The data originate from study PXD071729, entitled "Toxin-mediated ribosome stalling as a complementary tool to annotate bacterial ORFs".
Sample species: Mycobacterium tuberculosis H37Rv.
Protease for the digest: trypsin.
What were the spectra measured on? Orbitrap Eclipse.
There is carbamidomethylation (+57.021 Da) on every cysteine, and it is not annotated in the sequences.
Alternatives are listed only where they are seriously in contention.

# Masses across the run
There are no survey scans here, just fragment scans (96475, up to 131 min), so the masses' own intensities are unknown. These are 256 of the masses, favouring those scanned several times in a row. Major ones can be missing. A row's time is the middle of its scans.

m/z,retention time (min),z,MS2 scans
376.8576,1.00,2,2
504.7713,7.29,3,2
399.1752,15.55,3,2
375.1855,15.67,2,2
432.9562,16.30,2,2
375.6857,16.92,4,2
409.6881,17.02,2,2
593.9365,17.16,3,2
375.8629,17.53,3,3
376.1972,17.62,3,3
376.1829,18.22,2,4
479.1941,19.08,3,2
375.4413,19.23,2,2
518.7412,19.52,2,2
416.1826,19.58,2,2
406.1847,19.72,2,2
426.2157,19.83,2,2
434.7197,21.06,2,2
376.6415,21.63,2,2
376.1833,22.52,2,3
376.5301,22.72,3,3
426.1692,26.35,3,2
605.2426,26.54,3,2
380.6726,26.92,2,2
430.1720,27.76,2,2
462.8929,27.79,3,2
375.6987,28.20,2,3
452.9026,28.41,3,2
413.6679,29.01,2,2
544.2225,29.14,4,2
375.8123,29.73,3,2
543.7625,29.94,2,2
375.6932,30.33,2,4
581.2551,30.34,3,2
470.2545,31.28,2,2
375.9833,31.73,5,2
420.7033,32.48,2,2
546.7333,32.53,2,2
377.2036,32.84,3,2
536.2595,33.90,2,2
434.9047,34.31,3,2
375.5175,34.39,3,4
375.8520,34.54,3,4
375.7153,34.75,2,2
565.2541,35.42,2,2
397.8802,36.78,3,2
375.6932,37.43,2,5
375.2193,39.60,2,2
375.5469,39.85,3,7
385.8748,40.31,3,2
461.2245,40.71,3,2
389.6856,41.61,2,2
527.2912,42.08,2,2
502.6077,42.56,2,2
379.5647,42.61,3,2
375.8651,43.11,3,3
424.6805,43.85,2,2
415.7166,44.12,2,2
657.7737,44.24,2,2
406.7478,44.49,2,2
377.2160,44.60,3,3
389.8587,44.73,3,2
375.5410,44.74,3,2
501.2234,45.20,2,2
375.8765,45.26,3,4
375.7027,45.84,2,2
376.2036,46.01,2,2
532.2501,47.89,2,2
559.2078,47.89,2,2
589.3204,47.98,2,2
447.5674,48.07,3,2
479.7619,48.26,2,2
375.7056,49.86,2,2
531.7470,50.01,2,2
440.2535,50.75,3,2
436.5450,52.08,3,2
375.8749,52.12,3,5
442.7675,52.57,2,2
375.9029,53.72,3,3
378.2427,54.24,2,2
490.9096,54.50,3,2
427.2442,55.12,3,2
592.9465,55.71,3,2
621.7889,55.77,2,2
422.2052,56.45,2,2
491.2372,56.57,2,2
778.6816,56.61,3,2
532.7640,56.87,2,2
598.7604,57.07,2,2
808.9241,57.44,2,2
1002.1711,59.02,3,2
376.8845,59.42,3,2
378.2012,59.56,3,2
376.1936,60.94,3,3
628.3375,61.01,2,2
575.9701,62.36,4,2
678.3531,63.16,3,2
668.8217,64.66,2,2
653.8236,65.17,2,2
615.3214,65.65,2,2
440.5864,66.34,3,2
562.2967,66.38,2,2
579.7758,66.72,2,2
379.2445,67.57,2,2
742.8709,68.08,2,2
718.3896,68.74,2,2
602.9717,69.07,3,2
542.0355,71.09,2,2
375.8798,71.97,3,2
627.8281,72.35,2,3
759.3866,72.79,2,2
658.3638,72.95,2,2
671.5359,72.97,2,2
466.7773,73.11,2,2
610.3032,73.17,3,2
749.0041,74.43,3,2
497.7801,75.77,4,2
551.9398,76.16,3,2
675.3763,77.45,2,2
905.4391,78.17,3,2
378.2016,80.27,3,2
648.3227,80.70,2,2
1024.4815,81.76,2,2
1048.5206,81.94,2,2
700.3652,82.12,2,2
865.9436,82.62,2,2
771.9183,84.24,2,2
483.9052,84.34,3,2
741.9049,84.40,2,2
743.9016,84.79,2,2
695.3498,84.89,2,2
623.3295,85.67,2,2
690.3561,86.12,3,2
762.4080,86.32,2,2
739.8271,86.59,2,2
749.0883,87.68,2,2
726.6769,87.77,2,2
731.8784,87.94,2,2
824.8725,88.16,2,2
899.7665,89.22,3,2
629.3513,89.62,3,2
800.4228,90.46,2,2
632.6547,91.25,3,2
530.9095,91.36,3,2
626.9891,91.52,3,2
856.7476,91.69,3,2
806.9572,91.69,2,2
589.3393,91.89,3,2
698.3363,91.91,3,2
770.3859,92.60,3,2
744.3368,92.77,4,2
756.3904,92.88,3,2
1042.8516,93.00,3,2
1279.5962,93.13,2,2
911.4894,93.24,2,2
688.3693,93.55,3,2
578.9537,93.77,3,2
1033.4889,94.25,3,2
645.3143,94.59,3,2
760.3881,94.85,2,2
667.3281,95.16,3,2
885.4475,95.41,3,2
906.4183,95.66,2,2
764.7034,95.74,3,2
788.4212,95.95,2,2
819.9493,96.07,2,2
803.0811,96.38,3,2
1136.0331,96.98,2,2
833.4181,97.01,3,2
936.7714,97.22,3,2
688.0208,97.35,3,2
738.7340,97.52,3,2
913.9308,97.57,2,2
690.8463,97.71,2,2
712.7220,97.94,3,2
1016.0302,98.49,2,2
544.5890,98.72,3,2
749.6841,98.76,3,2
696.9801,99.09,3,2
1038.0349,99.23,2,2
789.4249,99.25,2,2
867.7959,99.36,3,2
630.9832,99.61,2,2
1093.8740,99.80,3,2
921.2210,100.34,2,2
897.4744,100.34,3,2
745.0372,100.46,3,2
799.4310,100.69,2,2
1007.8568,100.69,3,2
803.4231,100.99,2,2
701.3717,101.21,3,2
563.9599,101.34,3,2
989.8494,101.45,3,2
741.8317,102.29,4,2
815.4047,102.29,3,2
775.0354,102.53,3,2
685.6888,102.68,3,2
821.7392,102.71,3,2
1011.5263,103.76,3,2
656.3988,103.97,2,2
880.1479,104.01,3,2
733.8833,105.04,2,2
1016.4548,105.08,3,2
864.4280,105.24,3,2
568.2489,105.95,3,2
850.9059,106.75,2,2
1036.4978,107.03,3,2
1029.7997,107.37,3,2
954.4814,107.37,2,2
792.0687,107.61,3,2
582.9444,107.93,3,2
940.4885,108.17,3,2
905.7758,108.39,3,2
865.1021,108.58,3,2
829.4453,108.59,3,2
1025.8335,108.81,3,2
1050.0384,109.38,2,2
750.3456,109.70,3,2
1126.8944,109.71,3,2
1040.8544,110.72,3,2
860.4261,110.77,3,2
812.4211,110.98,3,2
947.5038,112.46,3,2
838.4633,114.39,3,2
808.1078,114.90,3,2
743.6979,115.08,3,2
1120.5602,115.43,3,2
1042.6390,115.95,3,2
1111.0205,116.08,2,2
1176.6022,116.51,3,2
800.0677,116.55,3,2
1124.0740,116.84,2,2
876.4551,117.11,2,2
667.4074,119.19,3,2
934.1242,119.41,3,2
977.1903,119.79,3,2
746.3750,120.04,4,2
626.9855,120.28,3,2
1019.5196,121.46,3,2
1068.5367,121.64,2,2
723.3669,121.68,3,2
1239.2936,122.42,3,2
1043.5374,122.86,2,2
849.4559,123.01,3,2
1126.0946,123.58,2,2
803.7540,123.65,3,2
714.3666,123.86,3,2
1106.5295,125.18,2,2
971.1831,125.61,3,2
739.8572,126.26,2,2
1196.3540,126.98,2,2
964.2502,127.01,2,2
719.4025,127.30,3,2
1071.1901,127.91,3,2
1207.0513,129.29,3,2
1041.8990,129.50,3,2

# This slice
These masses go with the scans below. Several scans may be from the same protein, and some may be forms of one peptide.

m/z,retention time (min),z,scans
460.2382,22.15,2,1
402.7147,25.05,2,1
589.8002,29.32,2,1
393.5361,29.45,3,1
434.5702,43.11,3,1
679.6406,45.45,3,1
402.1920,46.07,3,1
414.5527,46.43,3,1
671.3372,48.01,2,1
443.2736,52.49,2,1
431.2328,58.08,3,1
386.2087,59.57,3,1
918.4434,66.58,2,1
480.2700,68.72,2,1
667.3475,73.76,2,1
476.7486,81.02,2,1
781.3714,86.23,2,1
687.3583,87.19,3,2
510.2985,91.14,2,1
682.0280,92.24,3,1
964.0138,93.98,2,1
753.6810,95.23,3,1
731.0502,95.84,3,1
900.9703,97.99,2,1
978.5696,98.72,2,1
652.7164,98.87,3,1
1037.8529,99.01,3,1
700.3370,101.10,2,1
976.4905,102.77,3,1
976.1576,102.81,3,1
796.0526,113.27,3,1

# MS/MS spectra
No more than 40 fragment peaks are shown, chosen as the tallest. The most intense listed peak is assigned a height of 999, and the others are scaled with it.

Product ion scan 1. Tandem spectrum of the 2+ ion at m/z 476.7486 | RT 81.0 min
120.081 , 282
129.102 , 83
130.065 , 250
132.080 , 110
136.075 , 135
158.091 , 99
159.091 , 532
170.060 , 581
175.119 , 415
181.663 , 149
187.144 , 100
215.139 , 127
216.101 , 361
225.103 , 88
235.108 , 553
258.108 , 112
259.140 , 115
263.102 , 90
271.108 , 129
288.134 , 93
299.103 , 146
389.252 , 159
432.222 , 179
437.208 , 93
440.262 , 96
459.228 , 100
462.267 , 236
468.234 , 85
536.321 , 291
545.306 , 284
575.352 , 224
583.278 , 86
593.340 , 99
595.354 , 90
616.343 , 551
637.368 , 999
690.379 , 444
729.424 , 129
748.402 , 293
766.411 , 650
Peak annotations: y1 (175.12), y3 (389.25), y4 (536.32), y5 (637.37), y6 (766.41), y1-NH3 (158.09), y2-NH3 (259.14), y6-H2O (748.40), a2 (288.13), precursor-NH3(2+) (468.23), int LT-CO (187.14), int LT (215.14), Imm-F (120.08), Imm-W (159.09)
Leading candidate: WETFLTR (confidence 99%)
Probably co-isolated: QEITEVIALQER, charge 3, m/z 476.93; its peaks: b2 (258.11), y3 (432.22), y4 (545.31), y5 (616.34), y6 (729.42)

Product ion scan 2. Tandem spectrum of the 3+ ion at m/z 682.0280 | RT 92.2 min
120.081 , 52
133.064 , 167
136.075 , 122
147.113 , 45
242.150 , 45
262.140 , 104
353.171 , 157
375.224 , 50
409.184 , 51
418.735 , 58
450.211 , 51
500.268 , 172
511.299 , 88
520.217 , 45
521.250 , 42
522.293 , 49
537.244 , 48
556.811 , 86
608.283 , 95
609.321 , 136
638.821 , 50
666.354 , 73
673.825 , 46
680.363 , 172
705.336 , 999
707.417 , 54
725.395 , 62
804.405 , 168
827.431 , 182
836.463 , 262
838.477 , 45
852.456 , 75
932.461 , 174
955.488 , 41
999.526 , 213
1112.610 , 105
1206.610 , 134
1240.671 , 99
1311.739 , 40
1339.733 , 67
Peak annotations: y4 (450.21), y5 (521.25), y6 (608.28), y7 (705.34), y7(2+) (353.17), y8 (804.41), y9 (932.46), b5 (511.30), b7 (707.42), b8 (836.46), b8(2+) (418.74), b9 (999.53), b9(2+) (500.27), b10 (1112.61), b10(2+) (556.81), b11 (1240.67), b12 (1339.73), a12 (1311.74), int LQ (242.15), Imm-Y (136.08)
Leading candidate: SRPGLPVEYLQVPSASMGR (confidence 99%)

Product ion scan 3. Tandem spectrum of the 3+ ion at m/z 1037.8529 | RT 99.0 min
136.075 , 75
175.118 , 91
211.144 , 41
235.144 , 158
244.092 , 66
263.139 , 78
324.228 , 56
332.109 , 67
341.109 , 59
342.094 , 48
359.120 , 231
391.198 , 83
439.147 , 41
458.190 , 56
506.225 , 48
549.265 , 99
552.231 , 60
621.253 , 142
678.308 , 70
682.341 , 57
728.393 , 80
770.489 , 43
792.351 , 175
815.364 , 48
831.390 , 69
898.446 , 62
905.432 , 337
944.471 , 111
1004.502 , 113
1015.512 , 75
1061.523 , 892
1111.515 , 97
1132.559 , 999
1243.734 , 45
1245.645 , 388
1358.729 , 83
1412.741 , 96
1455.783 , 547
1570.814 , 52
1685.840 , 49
Peak annotations: y1 (175.12), y13 (1412.74), b8 (815.36), b11 (1111.52), b17(2+) (898.45)
Leading candidate: RDPNSSASPAQPFTEIPQLSDEEGLVVAR picked at isotope +1 (confidence 60%); else none of these (confidence 40%)

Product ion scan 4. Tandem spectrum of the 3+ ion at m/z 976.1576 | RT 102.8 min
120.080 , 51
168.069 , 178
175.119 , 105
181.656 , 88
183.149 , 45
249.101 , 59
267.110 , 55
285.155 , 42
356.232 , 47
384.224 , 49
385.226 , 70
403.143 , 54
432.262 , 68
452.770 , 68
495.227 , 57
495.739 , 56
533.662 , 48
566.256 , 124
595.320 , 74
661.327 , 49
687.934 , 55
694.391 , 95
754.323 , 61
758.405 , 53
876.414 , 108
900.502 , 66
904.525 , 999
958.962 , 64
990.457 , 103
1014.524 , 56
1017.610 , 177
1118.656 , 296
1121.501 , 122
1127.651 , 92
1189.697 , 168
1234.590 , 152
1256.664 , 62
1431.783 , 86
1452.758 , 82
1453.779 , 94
Peak annotations: y1 (175.12), y4 (432.26), y5 (595.32), y6 (694.39), y8 (904.53), y8(2+) (452.77), y9 (1017.61), y10 (1118.66), y11 (1189.70), y14 (1431.78), b2 (267.11), b4 (495.23), b5 (566.26), b8 (876.41), b9 (990.46), b9(2+) (495.74), b10 (1121.50), b11 (1234.59), b2-H2O (249.10), int CGGQ (403.14)
Leading candidate: EHLDAPNVNMITCGGQATIPIVYAVSR (confidence 99%)

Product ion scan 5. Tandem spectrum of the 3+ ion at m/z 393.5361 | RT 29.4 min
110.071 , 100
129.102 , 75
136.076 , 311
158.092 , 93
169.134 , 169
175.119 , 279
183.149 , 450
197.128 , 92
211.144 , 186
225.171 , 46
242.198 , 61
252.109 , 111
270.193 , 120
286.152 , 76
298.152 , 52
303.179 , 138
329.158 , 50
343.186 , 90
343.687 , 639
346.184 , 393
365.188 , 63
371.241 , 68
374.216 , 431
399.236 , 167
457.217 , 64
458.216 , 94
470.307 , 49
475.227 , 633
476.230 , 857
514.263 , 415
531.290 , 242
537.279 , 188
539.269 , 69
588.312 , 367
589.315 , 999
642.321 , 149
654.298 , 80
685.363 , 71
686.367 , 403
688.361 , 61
Peak annotations: y1 (175.12), y2 (303.18), y3 (374.22), y4 (537.28), b2 (270.19), b3 (399.24), b4 (514.26), b5 (642.32), y1-NH3 (158.09), y2-NH3 (286.15), a2 (242.20), a3 (371.24), Imm-Y (136.08)
Leading candidate: RLEDQYAQR (confidence 99%)
Probably co-isolated: VPLEGGGR, charge 2, m/z 392.72; its peaks: b2 (197.13), y4 (346.18), y5 (475.23), y6 (588.31), y7 (685.36)

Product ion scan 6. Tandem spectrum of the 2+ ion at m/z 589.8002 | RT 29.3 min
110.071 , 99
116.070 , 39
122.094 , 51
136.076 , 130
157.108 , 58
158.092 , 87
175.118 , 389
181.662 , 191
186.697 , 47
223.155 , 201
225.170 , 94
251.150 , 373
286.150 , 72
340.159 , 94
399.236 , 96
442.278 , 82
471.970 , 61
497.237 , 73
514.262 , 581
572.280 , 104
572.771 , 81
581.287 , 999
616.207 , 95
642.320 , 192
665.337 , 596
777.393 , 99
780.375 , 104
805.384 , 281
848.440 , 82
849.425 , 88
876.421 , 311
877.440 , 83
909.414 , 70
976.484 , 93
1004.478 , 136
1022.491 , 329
Same neutral mass as scan 5, in a different charge state and at about the same time. Recurring here: scan 5's b3, b4, b5 and y1.
Peak annotations: y1 (175.12), y5 (665.34), y7 (909.41), y8 (1022.49), b3 (399.24), b4 (514.26), b5 (642.32), b6 (805.38), b7 (876.42), b8 (1004.48), y1-H2O (157.11), y1-NH3 (158.09), y2-NH3 (286.15), b4-NH3 (497.24), a6 (777.39), a8 (976.48), precursor-NH3(2+) (581.29), Imm-Y (136.08)
Leading candidate: RLEDQYAQR (confidence 99%)

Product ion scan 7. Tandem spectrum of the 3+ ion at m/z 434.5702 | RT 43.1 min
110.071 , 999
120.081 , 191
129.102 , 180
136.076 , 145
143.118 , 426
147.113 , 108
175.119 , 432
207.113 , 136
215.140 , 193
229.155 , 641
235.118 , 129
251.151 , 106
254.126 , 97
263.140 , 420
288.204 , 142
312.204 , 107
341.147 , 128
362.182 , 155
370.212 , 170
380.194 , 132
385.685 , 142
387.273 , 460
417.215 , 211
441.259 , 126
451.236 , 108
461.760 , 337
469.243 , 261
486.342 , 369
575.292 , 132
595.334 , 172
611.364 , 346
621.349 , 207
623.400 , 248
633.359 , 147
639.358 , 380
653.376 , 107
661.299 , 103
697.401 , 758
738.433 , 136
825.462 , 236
Peak annotations: y1 (175.12), y2 (288.20), y3 (387.27), y4 (486.34), y5 (623.40), y5(2+) (312.20), y6 (738.43), y7 (825.46), y8(2+) (461.76), b3 (380.19), b3-H2O (362.18), b6-H2O (661.30), a2 (215.14), int HP (235.12), int LH (251.15), Imm-H (110.07)
Leading candidate: ELHPSDHVVIR (confidence 99%)

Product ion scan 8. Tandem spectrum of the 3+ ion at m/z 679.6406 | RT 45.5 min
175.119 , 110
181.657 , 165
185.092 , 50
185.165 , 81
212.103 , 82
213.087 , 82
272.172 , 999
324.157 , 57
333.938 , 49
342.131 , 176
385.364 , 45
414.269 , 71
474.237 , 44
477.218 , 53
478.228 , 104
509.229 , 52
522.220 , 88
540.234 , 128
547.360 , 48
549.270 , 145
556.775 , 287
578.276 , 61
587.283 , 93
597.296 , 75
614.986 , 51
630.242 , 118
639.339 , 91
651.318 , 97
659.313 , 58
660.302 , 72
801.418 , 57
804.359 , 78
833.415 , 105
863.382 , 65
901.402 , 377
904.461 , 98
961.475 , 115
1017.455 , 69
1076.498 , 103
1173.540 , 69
Peak annotations: y1 (175.12), y2 (272.17), y4 (474.24), y7 (804.36), y8 (901.40), b2 (213.09), b3 (342.13), b5 (540.23), b8 (863.38), b5-H2O (522.22), b10-H2O (1017.46), a2 (185.09), int PN (212.10), int PPE (324.16), int PNSESD (630.24)
Leading candidate: PDEPTPPEATTPNSESDPR (confidence 99%)

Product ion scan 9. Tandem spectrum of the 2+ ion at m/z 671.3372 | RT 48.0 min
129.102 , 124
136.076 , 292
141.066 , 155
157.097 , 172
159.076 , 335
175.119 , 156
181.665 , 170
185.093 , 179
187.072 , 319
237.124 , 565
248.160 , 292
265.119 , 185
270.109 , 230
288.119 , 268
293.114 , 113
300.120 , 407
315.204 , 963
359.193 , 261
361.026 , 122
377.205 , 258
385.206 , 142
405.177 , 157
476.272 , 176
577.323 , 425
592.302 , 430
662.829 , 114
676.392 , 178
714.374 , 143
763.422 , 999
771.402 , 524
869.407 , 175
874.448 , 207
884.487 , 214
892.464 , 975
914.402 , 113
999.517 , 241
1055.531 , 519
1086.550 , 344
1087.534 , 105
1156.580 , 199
Peak annotations: y3 (315.20), y7 (714.37), y8 (771.40), y9 (884.49), y10 (999.52), y11 (1086.55), y12(2+) (592.30), b2 (159.08), b10 (914.40), y1-H2O (129.10), y8-H2O(2+) (377.21), b2-H2O (141.07), precursor-NH3(2+) (662.83), int PSD (300.12)
Leading candidate: GTPSDLGGDNIPAK (confidence 99%)

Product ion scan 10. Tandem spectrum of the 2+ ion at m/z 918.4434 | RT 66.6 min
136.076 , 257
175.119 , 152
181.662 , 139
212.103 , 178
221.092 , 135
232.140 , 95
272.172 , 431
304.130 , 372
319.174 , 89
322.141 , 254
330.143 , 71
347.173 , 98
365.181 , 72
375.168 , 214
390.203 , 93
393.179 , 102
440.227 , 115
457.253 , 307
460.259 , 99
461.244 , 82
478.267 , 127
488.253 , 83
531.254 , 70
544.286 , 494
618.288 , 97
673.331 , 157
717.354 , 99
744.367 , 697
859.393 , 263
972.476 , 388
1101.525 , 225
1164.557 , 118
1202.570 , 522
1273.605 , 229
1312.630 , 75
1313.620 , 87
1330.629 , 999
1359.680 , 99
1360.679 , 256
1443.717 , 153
Peak annotations: y1 (175.12), y2 (232.14), y4 (457.25), y5 (544.29), y6 (673.33), y7 (744.37), y8 (859.39), y9 (972.48), y10 (1101.53), y11 (1202.57), y12 (1273.61), y13 (1330.63), y14 (1443.72), b2 (221.09), b3 (322.14), b4 (393.18), y4-NH3 (440.23), b3-H2O (304.13), b4-H2O (375.17), b5-H2O (488.25), b8-H2O (717.35), a4 (365.18), Imm-Y (136.08)
Leading candidate: YGTALGATELDAESPQGR (confidence 99%)

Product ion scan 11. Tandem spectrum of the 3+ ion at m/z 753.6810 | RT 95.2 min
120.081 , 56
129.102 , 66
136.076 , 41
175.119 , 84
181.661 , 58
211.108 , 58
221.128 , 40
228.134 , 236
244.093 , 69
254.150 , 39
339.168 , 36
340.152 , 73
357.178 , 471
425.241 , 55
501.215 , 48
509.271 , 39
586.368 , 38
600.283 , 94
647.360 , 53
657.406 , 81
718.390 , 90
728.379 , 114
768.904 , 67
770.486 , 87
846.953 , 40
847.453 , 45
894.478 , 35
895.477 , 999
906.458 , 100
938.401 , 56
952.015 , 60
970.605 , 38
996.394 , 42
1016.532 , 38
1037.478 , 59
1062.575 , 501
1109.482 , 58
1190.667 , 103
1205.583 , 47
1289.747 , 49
Peak annotations: y1 (175.12), y7 (938.40), y8 (1037.48), b9 (996.39), b10 (1109.48)
Leading candidate: ELADHDADELIVTDTMWER (confidence 90%)

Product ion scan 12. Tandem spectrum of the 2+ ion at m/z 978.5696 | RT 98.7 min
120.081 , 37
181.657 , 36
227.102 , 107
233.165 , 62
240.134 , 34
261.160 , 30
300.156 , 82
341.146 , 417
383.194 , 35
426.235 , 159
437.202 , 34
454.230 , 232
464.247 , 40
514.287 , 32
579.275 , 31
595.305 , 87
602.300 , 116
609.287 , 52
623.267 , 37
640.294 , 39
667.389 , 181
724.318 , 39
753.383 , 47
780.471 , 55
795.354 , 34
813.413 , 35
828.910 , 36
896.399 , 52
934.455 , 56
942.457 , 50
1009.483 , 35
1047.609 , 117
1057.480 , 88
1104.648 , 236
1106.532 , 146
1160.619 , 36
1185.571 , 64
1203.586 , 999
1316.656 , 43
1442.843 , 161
Peak annotations: y6 (667.39), y7 (780.47), y11 (1104.65), y15 (1442.84), b3 (300.16), b5 (514.29)
Leading candidate: AIDLTPAAVGPAVIPPANLR (confidence 90%)
Probably co-isolated: DAIPENLPPLTADFAEDK, charge 2, m/z 978.48; its peaks: y5 (609.29), b6 (640.29), y6 (724.32), b7 (753.38), y7 (795.35), y8 (896.40), y9 (1009.48), y10 (1106.53), y11 (1203.59)

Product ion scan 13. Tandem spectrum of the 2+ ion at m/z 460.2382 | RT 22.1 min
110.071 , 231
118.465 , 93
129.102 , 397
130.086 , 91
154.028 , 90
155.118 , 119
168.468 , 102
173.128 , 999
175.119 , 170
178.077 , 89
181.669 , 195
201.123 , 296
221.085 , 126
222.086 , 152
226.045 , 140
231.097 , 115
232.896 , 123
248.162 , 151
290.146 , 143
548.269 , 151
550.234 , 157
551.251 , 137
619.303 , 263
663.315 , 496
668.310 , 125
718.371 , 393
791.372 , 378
Peak annotations: y1 (175.12), y2 (290.15), y4 (550.23), y5 (663.32), y6 (791.37)
Leading candidate: KQIMEDR (confidence 99%)

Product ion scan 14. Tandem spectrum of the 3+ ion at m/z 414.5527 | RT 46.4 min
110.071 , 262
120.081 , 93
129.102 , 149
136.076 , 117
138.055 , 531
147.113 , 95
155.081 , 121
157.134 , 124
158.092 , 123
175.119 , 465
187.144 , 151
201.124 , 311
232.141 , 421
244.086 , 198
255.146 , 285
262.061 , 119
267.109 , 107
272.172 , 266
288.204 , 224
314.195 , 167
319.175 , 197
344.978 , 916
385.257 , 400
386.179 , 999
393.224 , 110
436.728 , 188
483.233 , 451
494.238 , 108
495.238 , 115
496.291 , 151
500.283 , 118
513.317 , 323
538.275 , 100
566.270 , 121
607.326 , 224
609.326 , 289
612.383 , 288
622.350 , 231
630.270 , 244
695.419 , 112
Peak annotations: y1 (175.12), y2 (272.17), y3 (385.26), y4 (513.32), y5 (612.38), b3 (386.18), b4 (483.23), b5 (630.27), y1-NH3 (158.09), y2-NH3 (255.15), y4-NH3 (496.29), y6-CH4SO (695.42), b5-CH4SO (566.27), precursor-CH4SO(3+) (393.22)
Leading candidate: RNDPM(ox)VQIPR (confidence 99%)

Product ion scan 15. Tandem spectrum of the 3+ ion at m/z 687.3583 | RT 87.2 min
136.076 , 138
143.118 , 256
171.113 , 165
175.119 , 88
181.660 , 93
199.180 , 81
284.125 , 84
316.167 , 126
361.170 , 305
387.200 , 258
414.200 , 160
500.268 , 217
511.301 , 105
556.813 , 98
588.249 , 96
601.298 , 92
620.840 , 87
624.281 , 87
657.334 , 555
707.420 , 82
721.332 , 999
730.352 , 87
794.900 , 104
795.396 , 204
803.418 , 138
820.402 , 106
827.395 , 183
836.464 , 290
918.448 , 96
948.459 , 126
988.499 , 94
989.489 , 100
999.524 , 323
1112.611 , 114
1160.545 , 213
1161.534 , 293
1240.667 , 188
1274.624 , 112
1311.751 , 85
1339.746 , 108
Relative to scan 2, the neutral mass is about 15.99 Da heavier. Shared peaks include scan 2's b7, b8, b9, b9(2+), b10, b10(2+), b11 and b12. Shifted by that mass, divided by the ion's charge: that scan's y6 to 624.28, y7 to 721.33, y7(2+) to 361.17, y8 to 820.40, y9 to 948.46.
Peak annotations: y1 (175.12), y6 (624.28), y7 (721.33), y7(2+) (361.17), y8 (820.40), y9 (948.46), b5 (511.30), b7 (707.42), b8 (836.46), b9 (999.52), b9(2+) (500.27), b10 (1112.61), b10(2+) (556.81), b11 (1240.67), b11(2+) (620.84), b12 (1339.75), y7-CH4SO (657.33), a12 (1311.75), int GL-CO (143.12), int GL (171.11), Imm-Y (136.08)
Leading candidate: SRPGLPVEYLQVPSASM(ox)GR (confidence 99%)

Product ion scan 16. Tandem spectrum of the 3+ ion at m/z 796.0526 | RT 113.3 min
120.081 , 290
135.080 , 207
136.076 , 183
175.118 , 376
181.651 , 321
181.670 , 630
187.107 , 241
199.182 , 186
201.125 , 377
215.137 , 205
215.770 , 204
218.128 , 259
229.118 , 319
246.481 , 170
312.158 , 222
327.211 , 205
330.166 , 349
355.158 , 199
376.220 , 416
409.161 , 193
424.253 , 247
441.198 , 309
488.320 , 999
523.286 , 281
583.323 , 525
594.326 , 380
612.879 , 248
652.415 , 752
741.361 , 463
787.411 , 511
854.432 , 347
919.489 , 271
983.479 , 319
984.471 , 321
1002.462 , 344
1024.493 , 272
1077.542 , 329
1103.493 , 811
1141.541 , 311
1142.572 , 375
Peak annotations: y3 (376.22), y4 (523.29), y5 (594.33), y6 (741.36), y7 (854.43), y8 (983.48), y10 (1141.54), b2 (187.11), b9 (1002.46), y8-CH4SO (919.49), b9-H2O (984.47), int SEL (330.17), Imm-F (120.08)
Leading candidate: VSELEDLTDLESAELM(ox)AFTQK picked at isotope +1 (confidence 90%)

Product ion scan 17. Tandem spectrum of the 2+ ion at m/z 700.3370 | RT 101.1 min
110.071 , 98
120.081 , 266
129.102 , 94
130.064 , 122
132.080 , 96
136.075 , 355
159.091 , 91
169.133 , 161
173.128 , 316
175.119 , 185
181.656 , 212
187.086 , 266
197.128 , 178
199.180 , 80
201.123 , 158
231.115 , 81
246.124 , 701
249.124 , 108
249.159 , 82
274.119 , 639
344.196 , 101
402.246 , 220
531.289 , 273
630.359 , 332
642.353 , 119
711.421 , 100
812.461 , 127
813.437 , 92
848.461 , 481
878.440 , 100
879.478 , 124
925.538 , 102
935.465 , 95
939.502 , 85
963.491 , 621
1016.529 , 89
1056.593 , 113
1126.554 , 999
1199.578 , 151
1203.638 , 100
Peak annotations: y1 (175.12), y4 (402.25), y5 (531.29), y6 (630.36), y8 (848.46), y9 (963.49), y10 (1126.55), b2 (274.12), a2 (246.12), Imm-F (120.08), Imm-Y (136.08), Imm-W (159.09)
Leading candidate: SWYDFAVEGIGR (confidence 99%)

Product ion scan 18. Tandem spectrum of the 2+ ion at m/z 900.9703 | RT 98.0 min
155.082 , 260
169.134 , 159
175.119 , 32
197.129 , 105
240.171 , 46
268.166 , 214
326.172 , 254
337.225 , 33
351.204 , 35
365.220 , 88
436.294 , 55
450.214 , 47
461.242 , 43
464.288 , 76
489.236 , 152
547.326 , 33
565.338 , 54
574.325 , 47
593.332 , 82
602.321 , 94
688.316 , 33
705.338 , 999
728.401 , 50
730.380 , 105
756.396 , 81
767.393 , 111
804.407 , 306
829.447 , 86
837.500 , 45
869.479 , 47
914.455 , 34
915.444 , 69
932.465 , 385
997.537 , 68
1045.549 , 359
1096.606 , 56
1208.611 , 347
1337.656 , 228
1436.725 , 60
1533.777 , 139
Relative to scan 2, this peptide measures about 243.14 Da lighter. Recurring here: scan 2's y4, y7, y8 and y9. Shifted by that mass: scan 2's b5 to 268.17 (b3 here), b7 to 464.29 (b5 here), b8 to 593.33 (b6 here), b9 to 756.40 (b7 here), b10 to 869.48 (b8 here).
Peak annotations: y1 (175.12), y4 (450.21), y7 (705.34), y8 (804.41), y9 (932.47), y10 (1045.55), y11 (1208.61), y12 (1337.66), y13 (1436.73), y14 (1533.78), y14(2+) (767.39), b2 (155.08), b3 (268.17), b4 (365.22), b5 (464.29), b6 (593.33), b7 (756.40), b8 (869.48), b9 (997.54), b10 (1096.61), y7-NH3 (688.32), y9-H2O (914.46), y9-NH3 (915.44), a3 (240.17), a4 (337.23), a5 (436.29), a6 (565.34), a7 (728.40), int PV-CO (169.13), int PV (197.13), int PVE (326.17), int PVEY (489.24), int PVEYL (602.32), int PVEYLQ (730.38)
Leading candidate: PGLPVEYLQVPSASMGR (confidence 99%)

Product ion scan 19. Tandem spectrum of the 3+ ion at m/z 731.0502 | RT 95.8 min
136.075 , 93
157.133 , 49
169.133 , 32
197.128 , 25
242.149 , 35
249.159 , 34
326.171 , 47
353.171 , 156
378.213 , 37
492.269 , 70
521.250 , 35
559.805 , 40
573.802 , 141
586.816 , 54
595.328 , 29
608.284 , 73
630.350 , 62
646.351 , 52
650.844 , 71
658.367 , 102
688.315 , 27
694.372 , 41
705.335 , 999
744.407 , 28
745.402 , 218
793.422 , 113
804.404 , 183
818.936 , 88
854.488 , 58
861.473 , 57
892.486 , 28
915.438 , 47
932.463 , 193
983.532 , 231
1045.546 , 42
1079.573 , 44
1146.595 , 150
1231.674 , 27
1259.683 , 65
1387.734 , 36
Relative to scan 2, the neutral mass is about 147.07 Da heavier. Recurring here: scan 2's y5, y6, y7, y7(2+), y8 and y9. Moved by the same mass, divided by the ion's charge: scan 2's b5 to 658.37 (b6 here), b7 to 854.49 (b8 here), b8 to 983.53 (b9 here), b8(2+) to 492.27 (b9(2+) here), b9 to 1146.60 (b10 here).
Peak annotations: y5 (521.25), y6 (608.28), y7 (705.34), y7(2+) (353.17), y8 (804.40), y9 (932.46), y10 (1045.55), b6 (658.37), b7(2+) (378.21), b8 (854.49), b9 (983.53), b9(2+) (492.27), b10 (1146.60), b10(2+) (573.80), b11 (1259.68), b12 (1387.73), b12(2+) (694.37), y7-NH3 (688.32), y9-NH3 (915.44), int PV-CO (169.13), int PV (197.13), int LQ (242.15), int PVE (326.17), Imm-Y (136.08)
Leading candidate: FSRPGLPVEYLQVPSASMGR (confidence 99%)

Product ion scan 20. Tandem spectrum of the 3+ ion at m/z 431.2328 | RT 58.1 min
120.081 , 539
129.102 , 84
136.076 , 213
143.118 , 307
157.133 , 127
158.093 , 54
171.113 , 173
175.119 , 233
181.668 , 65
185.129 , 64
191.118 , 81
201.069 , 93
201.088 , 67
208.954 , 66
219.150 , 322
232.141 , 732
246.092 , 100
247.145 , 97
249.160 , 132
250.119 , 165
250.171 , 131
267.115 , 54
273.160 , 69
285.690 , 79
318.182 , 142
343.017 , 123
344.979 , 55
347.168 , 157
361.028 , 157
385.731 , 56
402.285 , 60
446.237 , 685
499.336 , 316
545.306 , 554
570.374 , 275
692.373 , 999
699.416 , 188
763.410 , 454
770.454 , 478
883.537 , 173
Peak annotations: y1 (175.12), y3 (402.29), y4 (499.34), y4(2+) (250.17), y5 (570.37), y5(2+) (285.69), y6 (699.42), y7 (770.45), y7(2+) (385.73), y8 (883.54), b2 (246.09), y1-NH3 (158.09), Imm-Y (136.08)
Leading candidate: MNYLAEAPVKR (confidence 99%)
Probably co-isolated: VAFVVDGR, charge 2, m/z 431.74; its peaks: b2 (171.11), y2 (232.14), b3 (318.18), y3 (347.17), y4 (446.24), y5 (545.31), y6 (692.37), y7 (763.41)

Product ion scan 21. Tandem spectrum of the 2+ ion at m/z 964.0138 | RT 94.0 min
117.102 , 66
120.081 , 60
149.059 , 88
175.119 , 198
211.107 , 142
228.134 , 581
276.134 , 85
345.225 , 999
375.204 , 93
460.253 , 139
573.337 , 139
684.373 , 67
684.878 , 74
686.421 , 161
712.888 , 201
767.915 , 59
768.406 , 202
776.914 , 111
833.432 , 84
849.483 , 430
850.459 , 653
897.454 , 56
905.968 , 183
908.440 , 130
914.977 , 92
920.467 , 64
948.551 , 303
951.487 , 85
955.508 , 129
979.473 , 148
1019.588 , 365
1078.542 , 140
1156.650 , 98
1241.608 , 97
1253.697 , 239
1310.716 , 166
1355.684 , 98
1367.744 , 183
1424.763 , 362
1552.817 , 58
Peak annotations: y1 (175.12), y3 (345.23), y4 (460.25), y5 (573.34), y6 (686.42), y7 (849.48), y8 (948.55), y9 (1019.59), y10 (1156.65), y11 (1253.70), y12 (1310.72), y13 (1367.74), y13(2+) (684.37), y14 (1424.76), y14(2+) (712.89), y15 (1552.82), y15(2+) (776.91), y16(2+) (850.46), b2 (228.13), b3 (375.20), b9 (908.44), b10 (979.47), b11 (1078.54), b12 (1241.61), y15-H2O(2+) (767.92), y15-NH3(2+) (768.41), y17-NH3(2+) (905.97), b2-NH3 (211.11), precursor-NH3(2+) (955.51), int QF (276.13), Imm-F (120.08), y13(2+)+i (684.88)
Leading candidate: VQFQGGGPHAVYLLDGLR (confidence 99%)

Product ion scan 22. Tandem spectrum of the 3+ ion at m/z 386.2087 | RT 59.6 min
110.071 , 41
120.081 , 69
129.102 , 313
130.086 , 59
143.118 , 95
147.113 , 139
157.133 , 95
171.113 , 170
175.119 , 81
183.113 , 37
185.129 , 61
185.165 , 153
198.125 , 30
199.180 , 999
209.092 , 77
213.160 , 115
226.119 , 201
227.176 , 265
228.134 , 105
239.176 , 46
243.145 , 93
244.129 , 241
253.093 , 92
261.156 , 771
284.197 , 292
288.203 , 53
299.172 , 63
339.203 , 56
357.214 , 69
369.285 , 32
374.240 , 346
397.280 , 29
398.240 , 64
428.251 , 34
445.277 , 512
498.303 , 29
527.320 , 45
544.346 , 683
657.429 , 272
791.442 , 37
Peak annotations: y1 (175.12), y2 (288.20), y6 (791.44), y4-H2O (498.30), Imm-H (110.07), Imm-F (120.08)
Leading candidate: LDHQFEVIR (confidence 90%)

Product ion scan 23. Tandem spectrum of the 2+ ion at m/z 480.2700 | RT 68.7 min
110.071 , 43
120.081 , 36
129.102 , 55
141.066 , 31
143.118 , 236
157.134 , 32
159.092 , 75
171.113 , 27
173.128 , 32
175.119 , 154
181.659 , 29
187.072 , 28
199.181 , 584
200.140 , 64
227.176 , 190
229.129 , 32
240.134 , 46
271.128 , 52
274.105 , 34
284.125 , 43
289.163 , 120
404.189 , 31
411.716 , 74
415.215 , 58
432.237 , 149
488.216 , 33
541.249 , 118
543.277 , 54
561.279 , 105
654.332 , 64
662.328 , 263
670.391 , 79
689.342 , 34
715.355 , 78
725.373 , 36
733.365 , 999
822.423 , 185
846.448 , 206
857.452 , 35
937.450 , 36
Peak annotations: y1 (175.12), y3 (432.24), y4 (561.28), y5 (662.33), y6 (733.37), y7 (846.45), b2 (227.18), y2-NH3 (229.13), y6-H2O (715.36), a2 (199.18), int ATEW (488.22), Imm-W (159.09)
Leading candidate: LLATEWAR (confidence 99%)
Probably co-isolated: GIADSLGLEKDPAIHDNR, charge 4, m/z 481.00; its peaks: b2 (171.11), y2 (289.16), y3 (404.19), y4 (541.25), y5 (654.33), y6 (725.37), y7 (822.42), y8 (937.45)

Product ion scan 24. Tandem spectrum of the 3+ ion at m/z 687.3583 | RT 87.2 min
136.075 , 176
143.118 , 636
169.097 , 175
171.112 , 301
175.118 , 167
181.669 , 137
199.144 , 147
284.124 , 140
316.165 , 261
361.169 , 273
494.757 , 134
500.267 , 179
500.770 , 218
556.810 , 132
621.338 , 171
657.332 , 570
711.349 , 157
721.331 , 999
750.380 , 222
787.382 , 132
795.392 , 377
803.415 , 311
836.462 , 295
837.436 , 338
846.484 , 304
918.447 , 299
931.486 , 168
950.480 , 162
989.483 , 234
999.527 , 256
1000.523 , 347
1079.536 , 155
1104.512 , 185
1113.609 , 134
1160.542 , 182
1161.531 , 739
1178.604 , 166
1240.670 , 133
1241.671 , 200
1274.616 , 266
The same precursor as scan 15 and at about the same time. Shared peaks include scan 15's b8, b9, b9(2+), b10(2+), b11, y1, y7 and y7(2+).
Peak annotations: y1 (175.12), y7 (721.33), y7(2+) (361.17), b8 (836.46), b9 (999.53), b9(2+) (500.27), b10(2+) (556.81), b11 (1240.67), y7-CH4SO (657.33), Imm-Y (136.08), b9(2+)+i (500.77), b11+i (1241.67)
Leading candidate: SRPGLPVEYLQVPSASM(ox)GR (confidence 85%); else none of these (confidence 15%)

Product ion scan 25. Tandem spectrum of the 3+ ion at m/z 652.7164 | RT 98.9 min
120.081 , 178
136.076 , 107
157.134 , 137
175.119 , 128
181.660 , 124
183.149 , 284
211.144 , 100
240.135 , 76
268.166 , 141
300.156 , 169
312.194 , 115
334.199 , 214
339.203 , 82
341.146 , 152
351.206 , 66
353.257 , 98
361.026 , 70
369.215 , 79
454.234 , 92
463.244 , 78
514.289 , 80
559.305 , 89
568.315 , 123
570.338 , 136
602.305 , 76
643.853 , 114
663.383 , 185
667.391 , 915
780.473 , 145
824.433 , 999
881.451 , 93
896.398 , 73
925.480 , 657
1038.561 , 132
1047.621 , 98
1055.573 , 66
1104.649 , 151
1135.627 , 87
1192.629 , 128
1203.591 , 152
Same neutral mass as scan 12, in a different charge state and at about the same time. Recurring here: scan 12's b3, b5, y6, y7 and y11.
Peak annotations: y1 (175.12), y5 (570.34), y6 (667.39), y6(2+) (334.20), y7 (780.47), y11 (1104.65), b3 (300.16), b5 (514.29), a2 (157.13), int PAA (240.14), int PAV (268.17), int LTP (312.19), int PAAV (339.20)
Leading candidate: AIDLTPAAVGPAVIPPANLR (confidence 90%)

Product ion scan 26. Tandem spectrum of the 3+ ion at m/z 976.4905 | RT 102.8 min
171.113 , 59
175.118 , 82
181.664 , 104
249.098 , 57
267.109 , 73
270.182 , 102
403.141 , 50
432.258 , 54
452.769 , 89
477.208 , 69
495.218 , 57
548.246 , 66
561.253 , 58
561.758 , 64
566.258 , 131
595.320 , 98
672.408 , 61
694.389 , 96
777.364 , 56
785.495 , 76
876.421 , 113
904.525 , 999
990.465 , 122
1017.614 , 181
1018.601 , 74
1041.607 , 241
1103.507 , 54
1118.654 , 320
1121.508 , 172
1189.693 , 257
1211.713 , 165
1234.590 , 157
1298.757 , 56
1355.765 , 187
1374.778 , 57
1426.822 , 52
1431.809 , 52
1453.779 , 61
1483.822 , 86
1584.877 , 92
Peak annotations: y1 (175.12), y4 (432.26), y5 (595.32), y6 (694.39), y8 (904.53), y8(2+) (452.77), y9 (1017.61), y10 (1118.65), y11 (1189.69), y13 (1374.78), y14 (1431.81), b2 (267.11), b4 (495.22), b5 (566.26), b7 (777.36), b8 (876.42), b9 (990.47), b10 (1121.51), b10(2+) (561.25), b11 (1234.59), b2-H2O (249.10), b4-H2O (477.21), b5-H2O (548.25), b10-H2O (1103.51), int AV (171.11), int CGGQ (403.14), b10(2+)+i (561.76)
Leading candidate: EHLDAPNVNMITCGGQATIPIVYAVSR picked at isotope +1 (confidence 99%)

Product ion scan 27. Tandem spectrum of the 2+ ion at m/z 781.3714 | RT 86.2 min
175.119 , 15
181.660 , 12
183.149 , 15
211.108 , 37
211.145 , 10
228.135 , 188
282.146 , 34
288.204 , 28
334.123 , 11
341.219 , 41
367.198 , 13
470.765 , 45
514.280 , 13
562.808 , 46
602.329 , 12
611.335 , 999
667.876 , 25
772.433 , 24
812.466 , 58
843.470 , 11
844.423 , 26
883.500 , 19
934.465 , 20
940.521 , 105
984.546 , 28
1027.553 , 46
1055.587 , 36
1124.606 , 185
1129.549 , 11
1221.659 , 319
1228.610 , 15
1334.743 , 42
Peak annotations: y1 (175.12), y8 (844.42), y11 (1129.55), y12 (1228.61), b2 (334.12)
Leading candidate: WM(ox)VGIDPESDGLAR (confidence 90%)
Probably co-isolated: VQLPPSPAGAVQELR, charge 2, m/z 781.44; its peaks: b2 (228.14), y2 (288.20), b3 (341.22), y7 (772.43), y8 (843.47), y9 (940.52), y10 (1027.55), y11 (1124.61), y12 (1221.66), y13 (1334.74)

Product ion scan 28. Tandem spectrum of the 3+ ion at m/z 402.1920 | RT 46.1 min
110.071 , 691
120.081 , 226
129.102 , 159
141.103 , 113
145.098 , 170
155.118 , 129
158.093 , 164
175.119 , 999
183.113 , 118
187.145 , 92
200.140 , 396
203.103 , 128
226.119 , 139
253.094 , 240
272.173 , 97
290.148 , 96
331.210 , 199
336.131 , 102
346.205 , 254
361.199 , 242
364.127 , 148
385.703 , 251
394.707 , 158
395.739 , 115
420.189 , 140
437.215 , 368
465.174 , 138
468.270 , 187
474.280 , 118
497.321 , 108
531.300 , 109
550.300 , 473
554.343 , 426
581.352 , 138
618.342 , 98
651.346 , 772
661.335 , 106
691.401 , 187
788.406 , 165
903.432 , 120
Peak annotations: y1 (175.12), y2 (290.15), y3 (437.22), y4 (550.30), y5 (651.35), y6 (788.41), y6(2+) (394.71), y7 (903.43), y1-NH3 (158.09), y3-NH3 (420.19), y6-H2O(2+) (385.70), a2 (145.10), int DH (253.09), Imm-H (110.07), Imm-F (120.08)
Leading candidate: ATEDHTIFDR (confidence 99%)

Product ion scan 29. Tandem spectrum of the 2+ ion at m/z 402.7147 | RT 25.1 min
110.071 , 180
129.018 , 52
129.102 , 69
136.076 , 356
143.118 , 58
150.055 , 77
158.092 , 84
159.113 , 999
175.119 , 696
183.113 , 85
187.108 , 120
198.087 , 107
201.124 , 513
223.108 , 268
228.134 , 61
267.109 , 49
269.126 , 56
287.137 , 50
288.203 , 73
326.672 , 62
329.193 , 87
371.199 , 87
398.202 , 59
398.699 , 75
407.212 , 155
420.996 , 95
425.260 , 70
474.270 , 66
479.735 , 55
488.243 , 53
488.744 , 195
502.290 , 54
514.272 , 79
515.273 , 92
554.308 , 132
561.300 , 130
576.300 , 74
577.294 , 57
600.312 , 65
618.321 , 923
Peak annotations: y1 (175.12), y4 (474.27), y5 (561.30), y6 (618.32), b2 (187.11), y1-NH3 (158.09), y2-NH3 (287.14), y6-H2O (600.31), a2 (159.11)
Leading candidate: SVGSAVER (confidence 99%)

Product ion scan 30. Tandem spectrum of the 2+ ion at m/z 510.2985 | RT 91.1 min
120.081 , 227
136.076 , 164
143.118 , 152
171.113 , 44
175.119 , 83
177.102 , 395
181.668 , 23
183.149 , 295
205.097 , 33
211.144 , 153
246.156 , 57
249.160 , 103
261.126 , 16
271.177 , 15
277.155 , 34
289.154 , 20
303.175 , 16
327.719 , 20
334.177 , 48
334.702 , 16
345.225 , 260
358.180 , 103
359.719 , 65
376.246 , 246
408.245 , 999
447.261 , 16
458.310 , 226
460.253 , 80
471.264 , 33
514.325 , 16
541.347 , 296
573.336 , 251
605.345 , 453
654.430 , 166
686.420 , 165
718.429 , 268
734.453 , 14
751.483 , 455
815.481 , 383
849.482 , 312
Relative to scan 21, the neutral mass is about 907.43 Da lighter. Shared peaks include that scan's y1, y3, y4, y5, y6 and y7. Moved by the same mass: scan 21's b11 to 171.11 (b2 here), b12 to 334.18 (b3 here).
Peak annotations: y1 (175.12), y3 (345.23), y4 (460.25), y5 (573.34), y6 (686.42), y7 (849.48), b2 (171.11), b3 (334.18), b4 (447.26), y2-NH3 (271.18), a2 (143.12), Imm-Y (136.08)
Leading candidate: AVYLLDGLR (confidence 99%)

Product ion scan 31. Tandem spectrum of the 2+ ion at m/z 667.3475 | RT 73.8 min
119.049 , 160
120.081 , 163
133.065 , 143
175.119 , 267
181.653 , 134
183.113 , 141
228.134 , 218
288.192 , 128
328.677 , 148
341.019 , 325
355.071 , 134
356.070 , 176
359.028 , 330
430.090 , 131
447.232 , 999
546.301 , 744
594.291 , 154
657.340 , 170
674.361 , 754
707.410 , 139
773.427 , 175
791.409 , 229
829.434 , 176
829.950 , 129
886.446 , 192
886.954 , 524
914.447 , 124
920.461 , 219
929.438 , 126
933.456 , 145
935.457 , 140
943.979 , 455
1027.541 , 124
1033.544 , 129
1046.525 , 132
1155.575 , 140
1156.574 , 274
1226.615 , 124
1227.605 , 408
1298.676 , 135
Peak annotations: no ion series assigned
Leading candidate: unassigned

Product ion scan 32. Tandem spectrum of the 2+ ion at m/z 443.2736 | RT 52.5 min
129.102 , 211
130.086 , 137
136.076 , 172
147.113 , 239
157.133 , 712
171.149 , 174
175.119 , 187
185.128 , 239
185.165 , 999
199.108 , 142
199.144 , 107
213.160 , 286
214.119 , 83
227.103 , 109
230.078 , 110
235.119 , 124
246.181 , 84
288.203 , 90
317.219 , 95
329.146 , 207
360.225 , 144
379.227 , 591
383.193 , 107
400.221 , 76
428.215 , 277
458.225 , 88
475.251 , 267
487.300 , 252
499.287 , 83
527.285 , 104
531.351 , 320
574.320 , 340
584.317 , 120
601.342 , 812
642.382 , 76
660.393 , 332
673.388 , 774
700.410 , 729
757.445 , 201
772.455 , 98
Peak annotations: y1 (147.11), y2 (246.18), y3 (360.23), y4 (475.25), y5 (574.32), y6 (673.39), y7 (772.46), b2 (213.16), y1-H2O (129.10), y1-NH3 (130.09), y4-NH3 (458.23), a2 (185.17), int VDN (329.15), int VVDN (428.22)
Leading candidate: LVVVDNVK (confidence 99%)
Probably co-isolated: GAPETLGLK, charge 2, m/z 443.26; its peaks: y3 (317.22), y5 (531.35), y6 (660.39), y7 (757.45)

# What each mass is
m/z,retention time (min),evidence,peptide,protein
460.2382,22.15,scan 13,KQIMEDR,log
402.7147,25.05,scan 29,SVGSAVER,rnpA
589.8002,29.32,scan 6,RLEDQYAQR,Phage shock protein A (IM30) (L7N673)
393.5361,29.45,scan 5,RLEDQYAQR,Phage shock protein A (IM30) (L7N673)
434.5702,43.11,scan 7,ELHPSDHVVIR,rnpA
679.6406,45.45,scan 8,PDEPTPPEATTPNSESDPR,Phage shock protein A (IM30) (L7N673)
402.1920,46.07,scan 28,ATEDHTIFDR,Rv2613c
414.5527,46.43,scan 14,RNDPM(ox)VQIPR,fbpC
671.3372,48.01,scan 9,GTPSDLGGDNIPAK,fbpC
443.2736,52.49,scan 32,LVVVDNVK,log
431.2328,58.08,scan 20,MNYLAEAPVKR,Rv2613c
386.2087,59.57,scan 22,LDHQFEVIR,Rv3168
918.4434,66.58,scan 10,YGTALGATELDAESPQGR,Phage shock protein A (IM30) (L7N673)
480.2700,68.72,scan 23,LLATEWAR,Rv2613c
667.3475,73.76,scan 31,unknown,-
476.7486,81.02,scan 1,WETFLTR,fbpC
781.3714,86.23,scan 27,WM(ox)VGIDPESDGLAR,hsaG
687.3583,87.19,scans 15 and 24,SRPGLPVEYLQVPSASM(ox)GR,fbpC
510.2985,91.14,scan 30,AVYLLDGLR,fbpC (or a close relative)
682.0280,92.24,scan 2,SRPGLPVEYLQVPSASMGR,fbpC
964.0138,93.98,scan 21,VQFQGGGPHAVYLLDGLR,fbpC
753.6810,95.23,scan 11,ELADHDADELIVTDTMWER,log
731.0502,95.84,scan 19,FSRPGLPVEYLQVPSASMGR,fbpC
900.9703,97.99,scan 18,PGLPVEYLQVPSASMGR,fbpC
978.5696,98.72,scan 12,AIDLTPAAVGPAVIPPANLR,hsaG
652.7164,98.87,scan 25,AIDLTPAAVGPAVIPPANLR,hsaG
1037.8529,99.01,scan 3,RDPNSSASPAQPFTEIPQLSDEEGLVVAR picked at isotope +1 (uncertain),"Rv2613c, if the peptide is right"
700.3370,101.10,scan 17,SWYDFAVEGIGR,Rv3168
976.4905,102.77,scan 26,EHLDAPNVNMITCGGQATIPIVYAVSR picked at isotope +1,hsaG
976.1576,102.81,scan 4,EHLDAPNVNMITCGGQATIPIVYAVSR,hsaG
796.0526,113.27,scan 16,VSELEDLTDLESAELM(ox)AFTQK picked at isotope +1,Rv2613c

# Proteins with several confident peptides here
- Scans 1, 2, 9, 14, 15, 18, 19, 21, 24 and 30: 8 peptides of Diacylglycerol acyltransferase/mycolyltransferase Ag85C (fbpC, P9WQN9). These scans cover residues 47-66, 70-87, 141-147, 234-243 and 258-271 of its 340 residues. 1 of the peptides could also come from a close relative.
- Scans 4, 12, 25, 26 and 27: 3 peptides of Propanal dehydrogenase (CoA-propanoylating) (hsaG, P9WQH3). These scans cover residues 33-46 and 95-141 of its 303 residues.
- Scans 5, 6, 8 and 10: 3 peptides of Phage shock protein A (IM30) (Rv1638A, L7N673). These scans cover residues 2-20 and 40-66 of its 85 residues.
- Scans 7 and 29: 2 peptides of Ribonuclease P protein component (rnpA, P9WGZ3). These scans cover residues 50-57 and 74-84 of its 116 residues.
- Scans 11, 13 and 32: 3 peptides of Cytokinin riboside 5'-monophosphate phosphoribohydrolase (log, O05306). These scans cover residues 80-105 and 171-178 of its 187 residues.
- Scans 16, 20, 23 and 28: 4 peptides of AP-4-A phosphorylase (Rv2613c, P9WMK9). These scans cover residues 10-19, 36-46, 100-120 and 186-193 of its 195 residues. Scan 3 may belong here too.
- Scans 17 and 22: 2 peptides of Putative aminoglycoside phosphotransferase (Rv3168, P9WI99). These scans cover residues 95-103 and 208-219 of its 378 residues.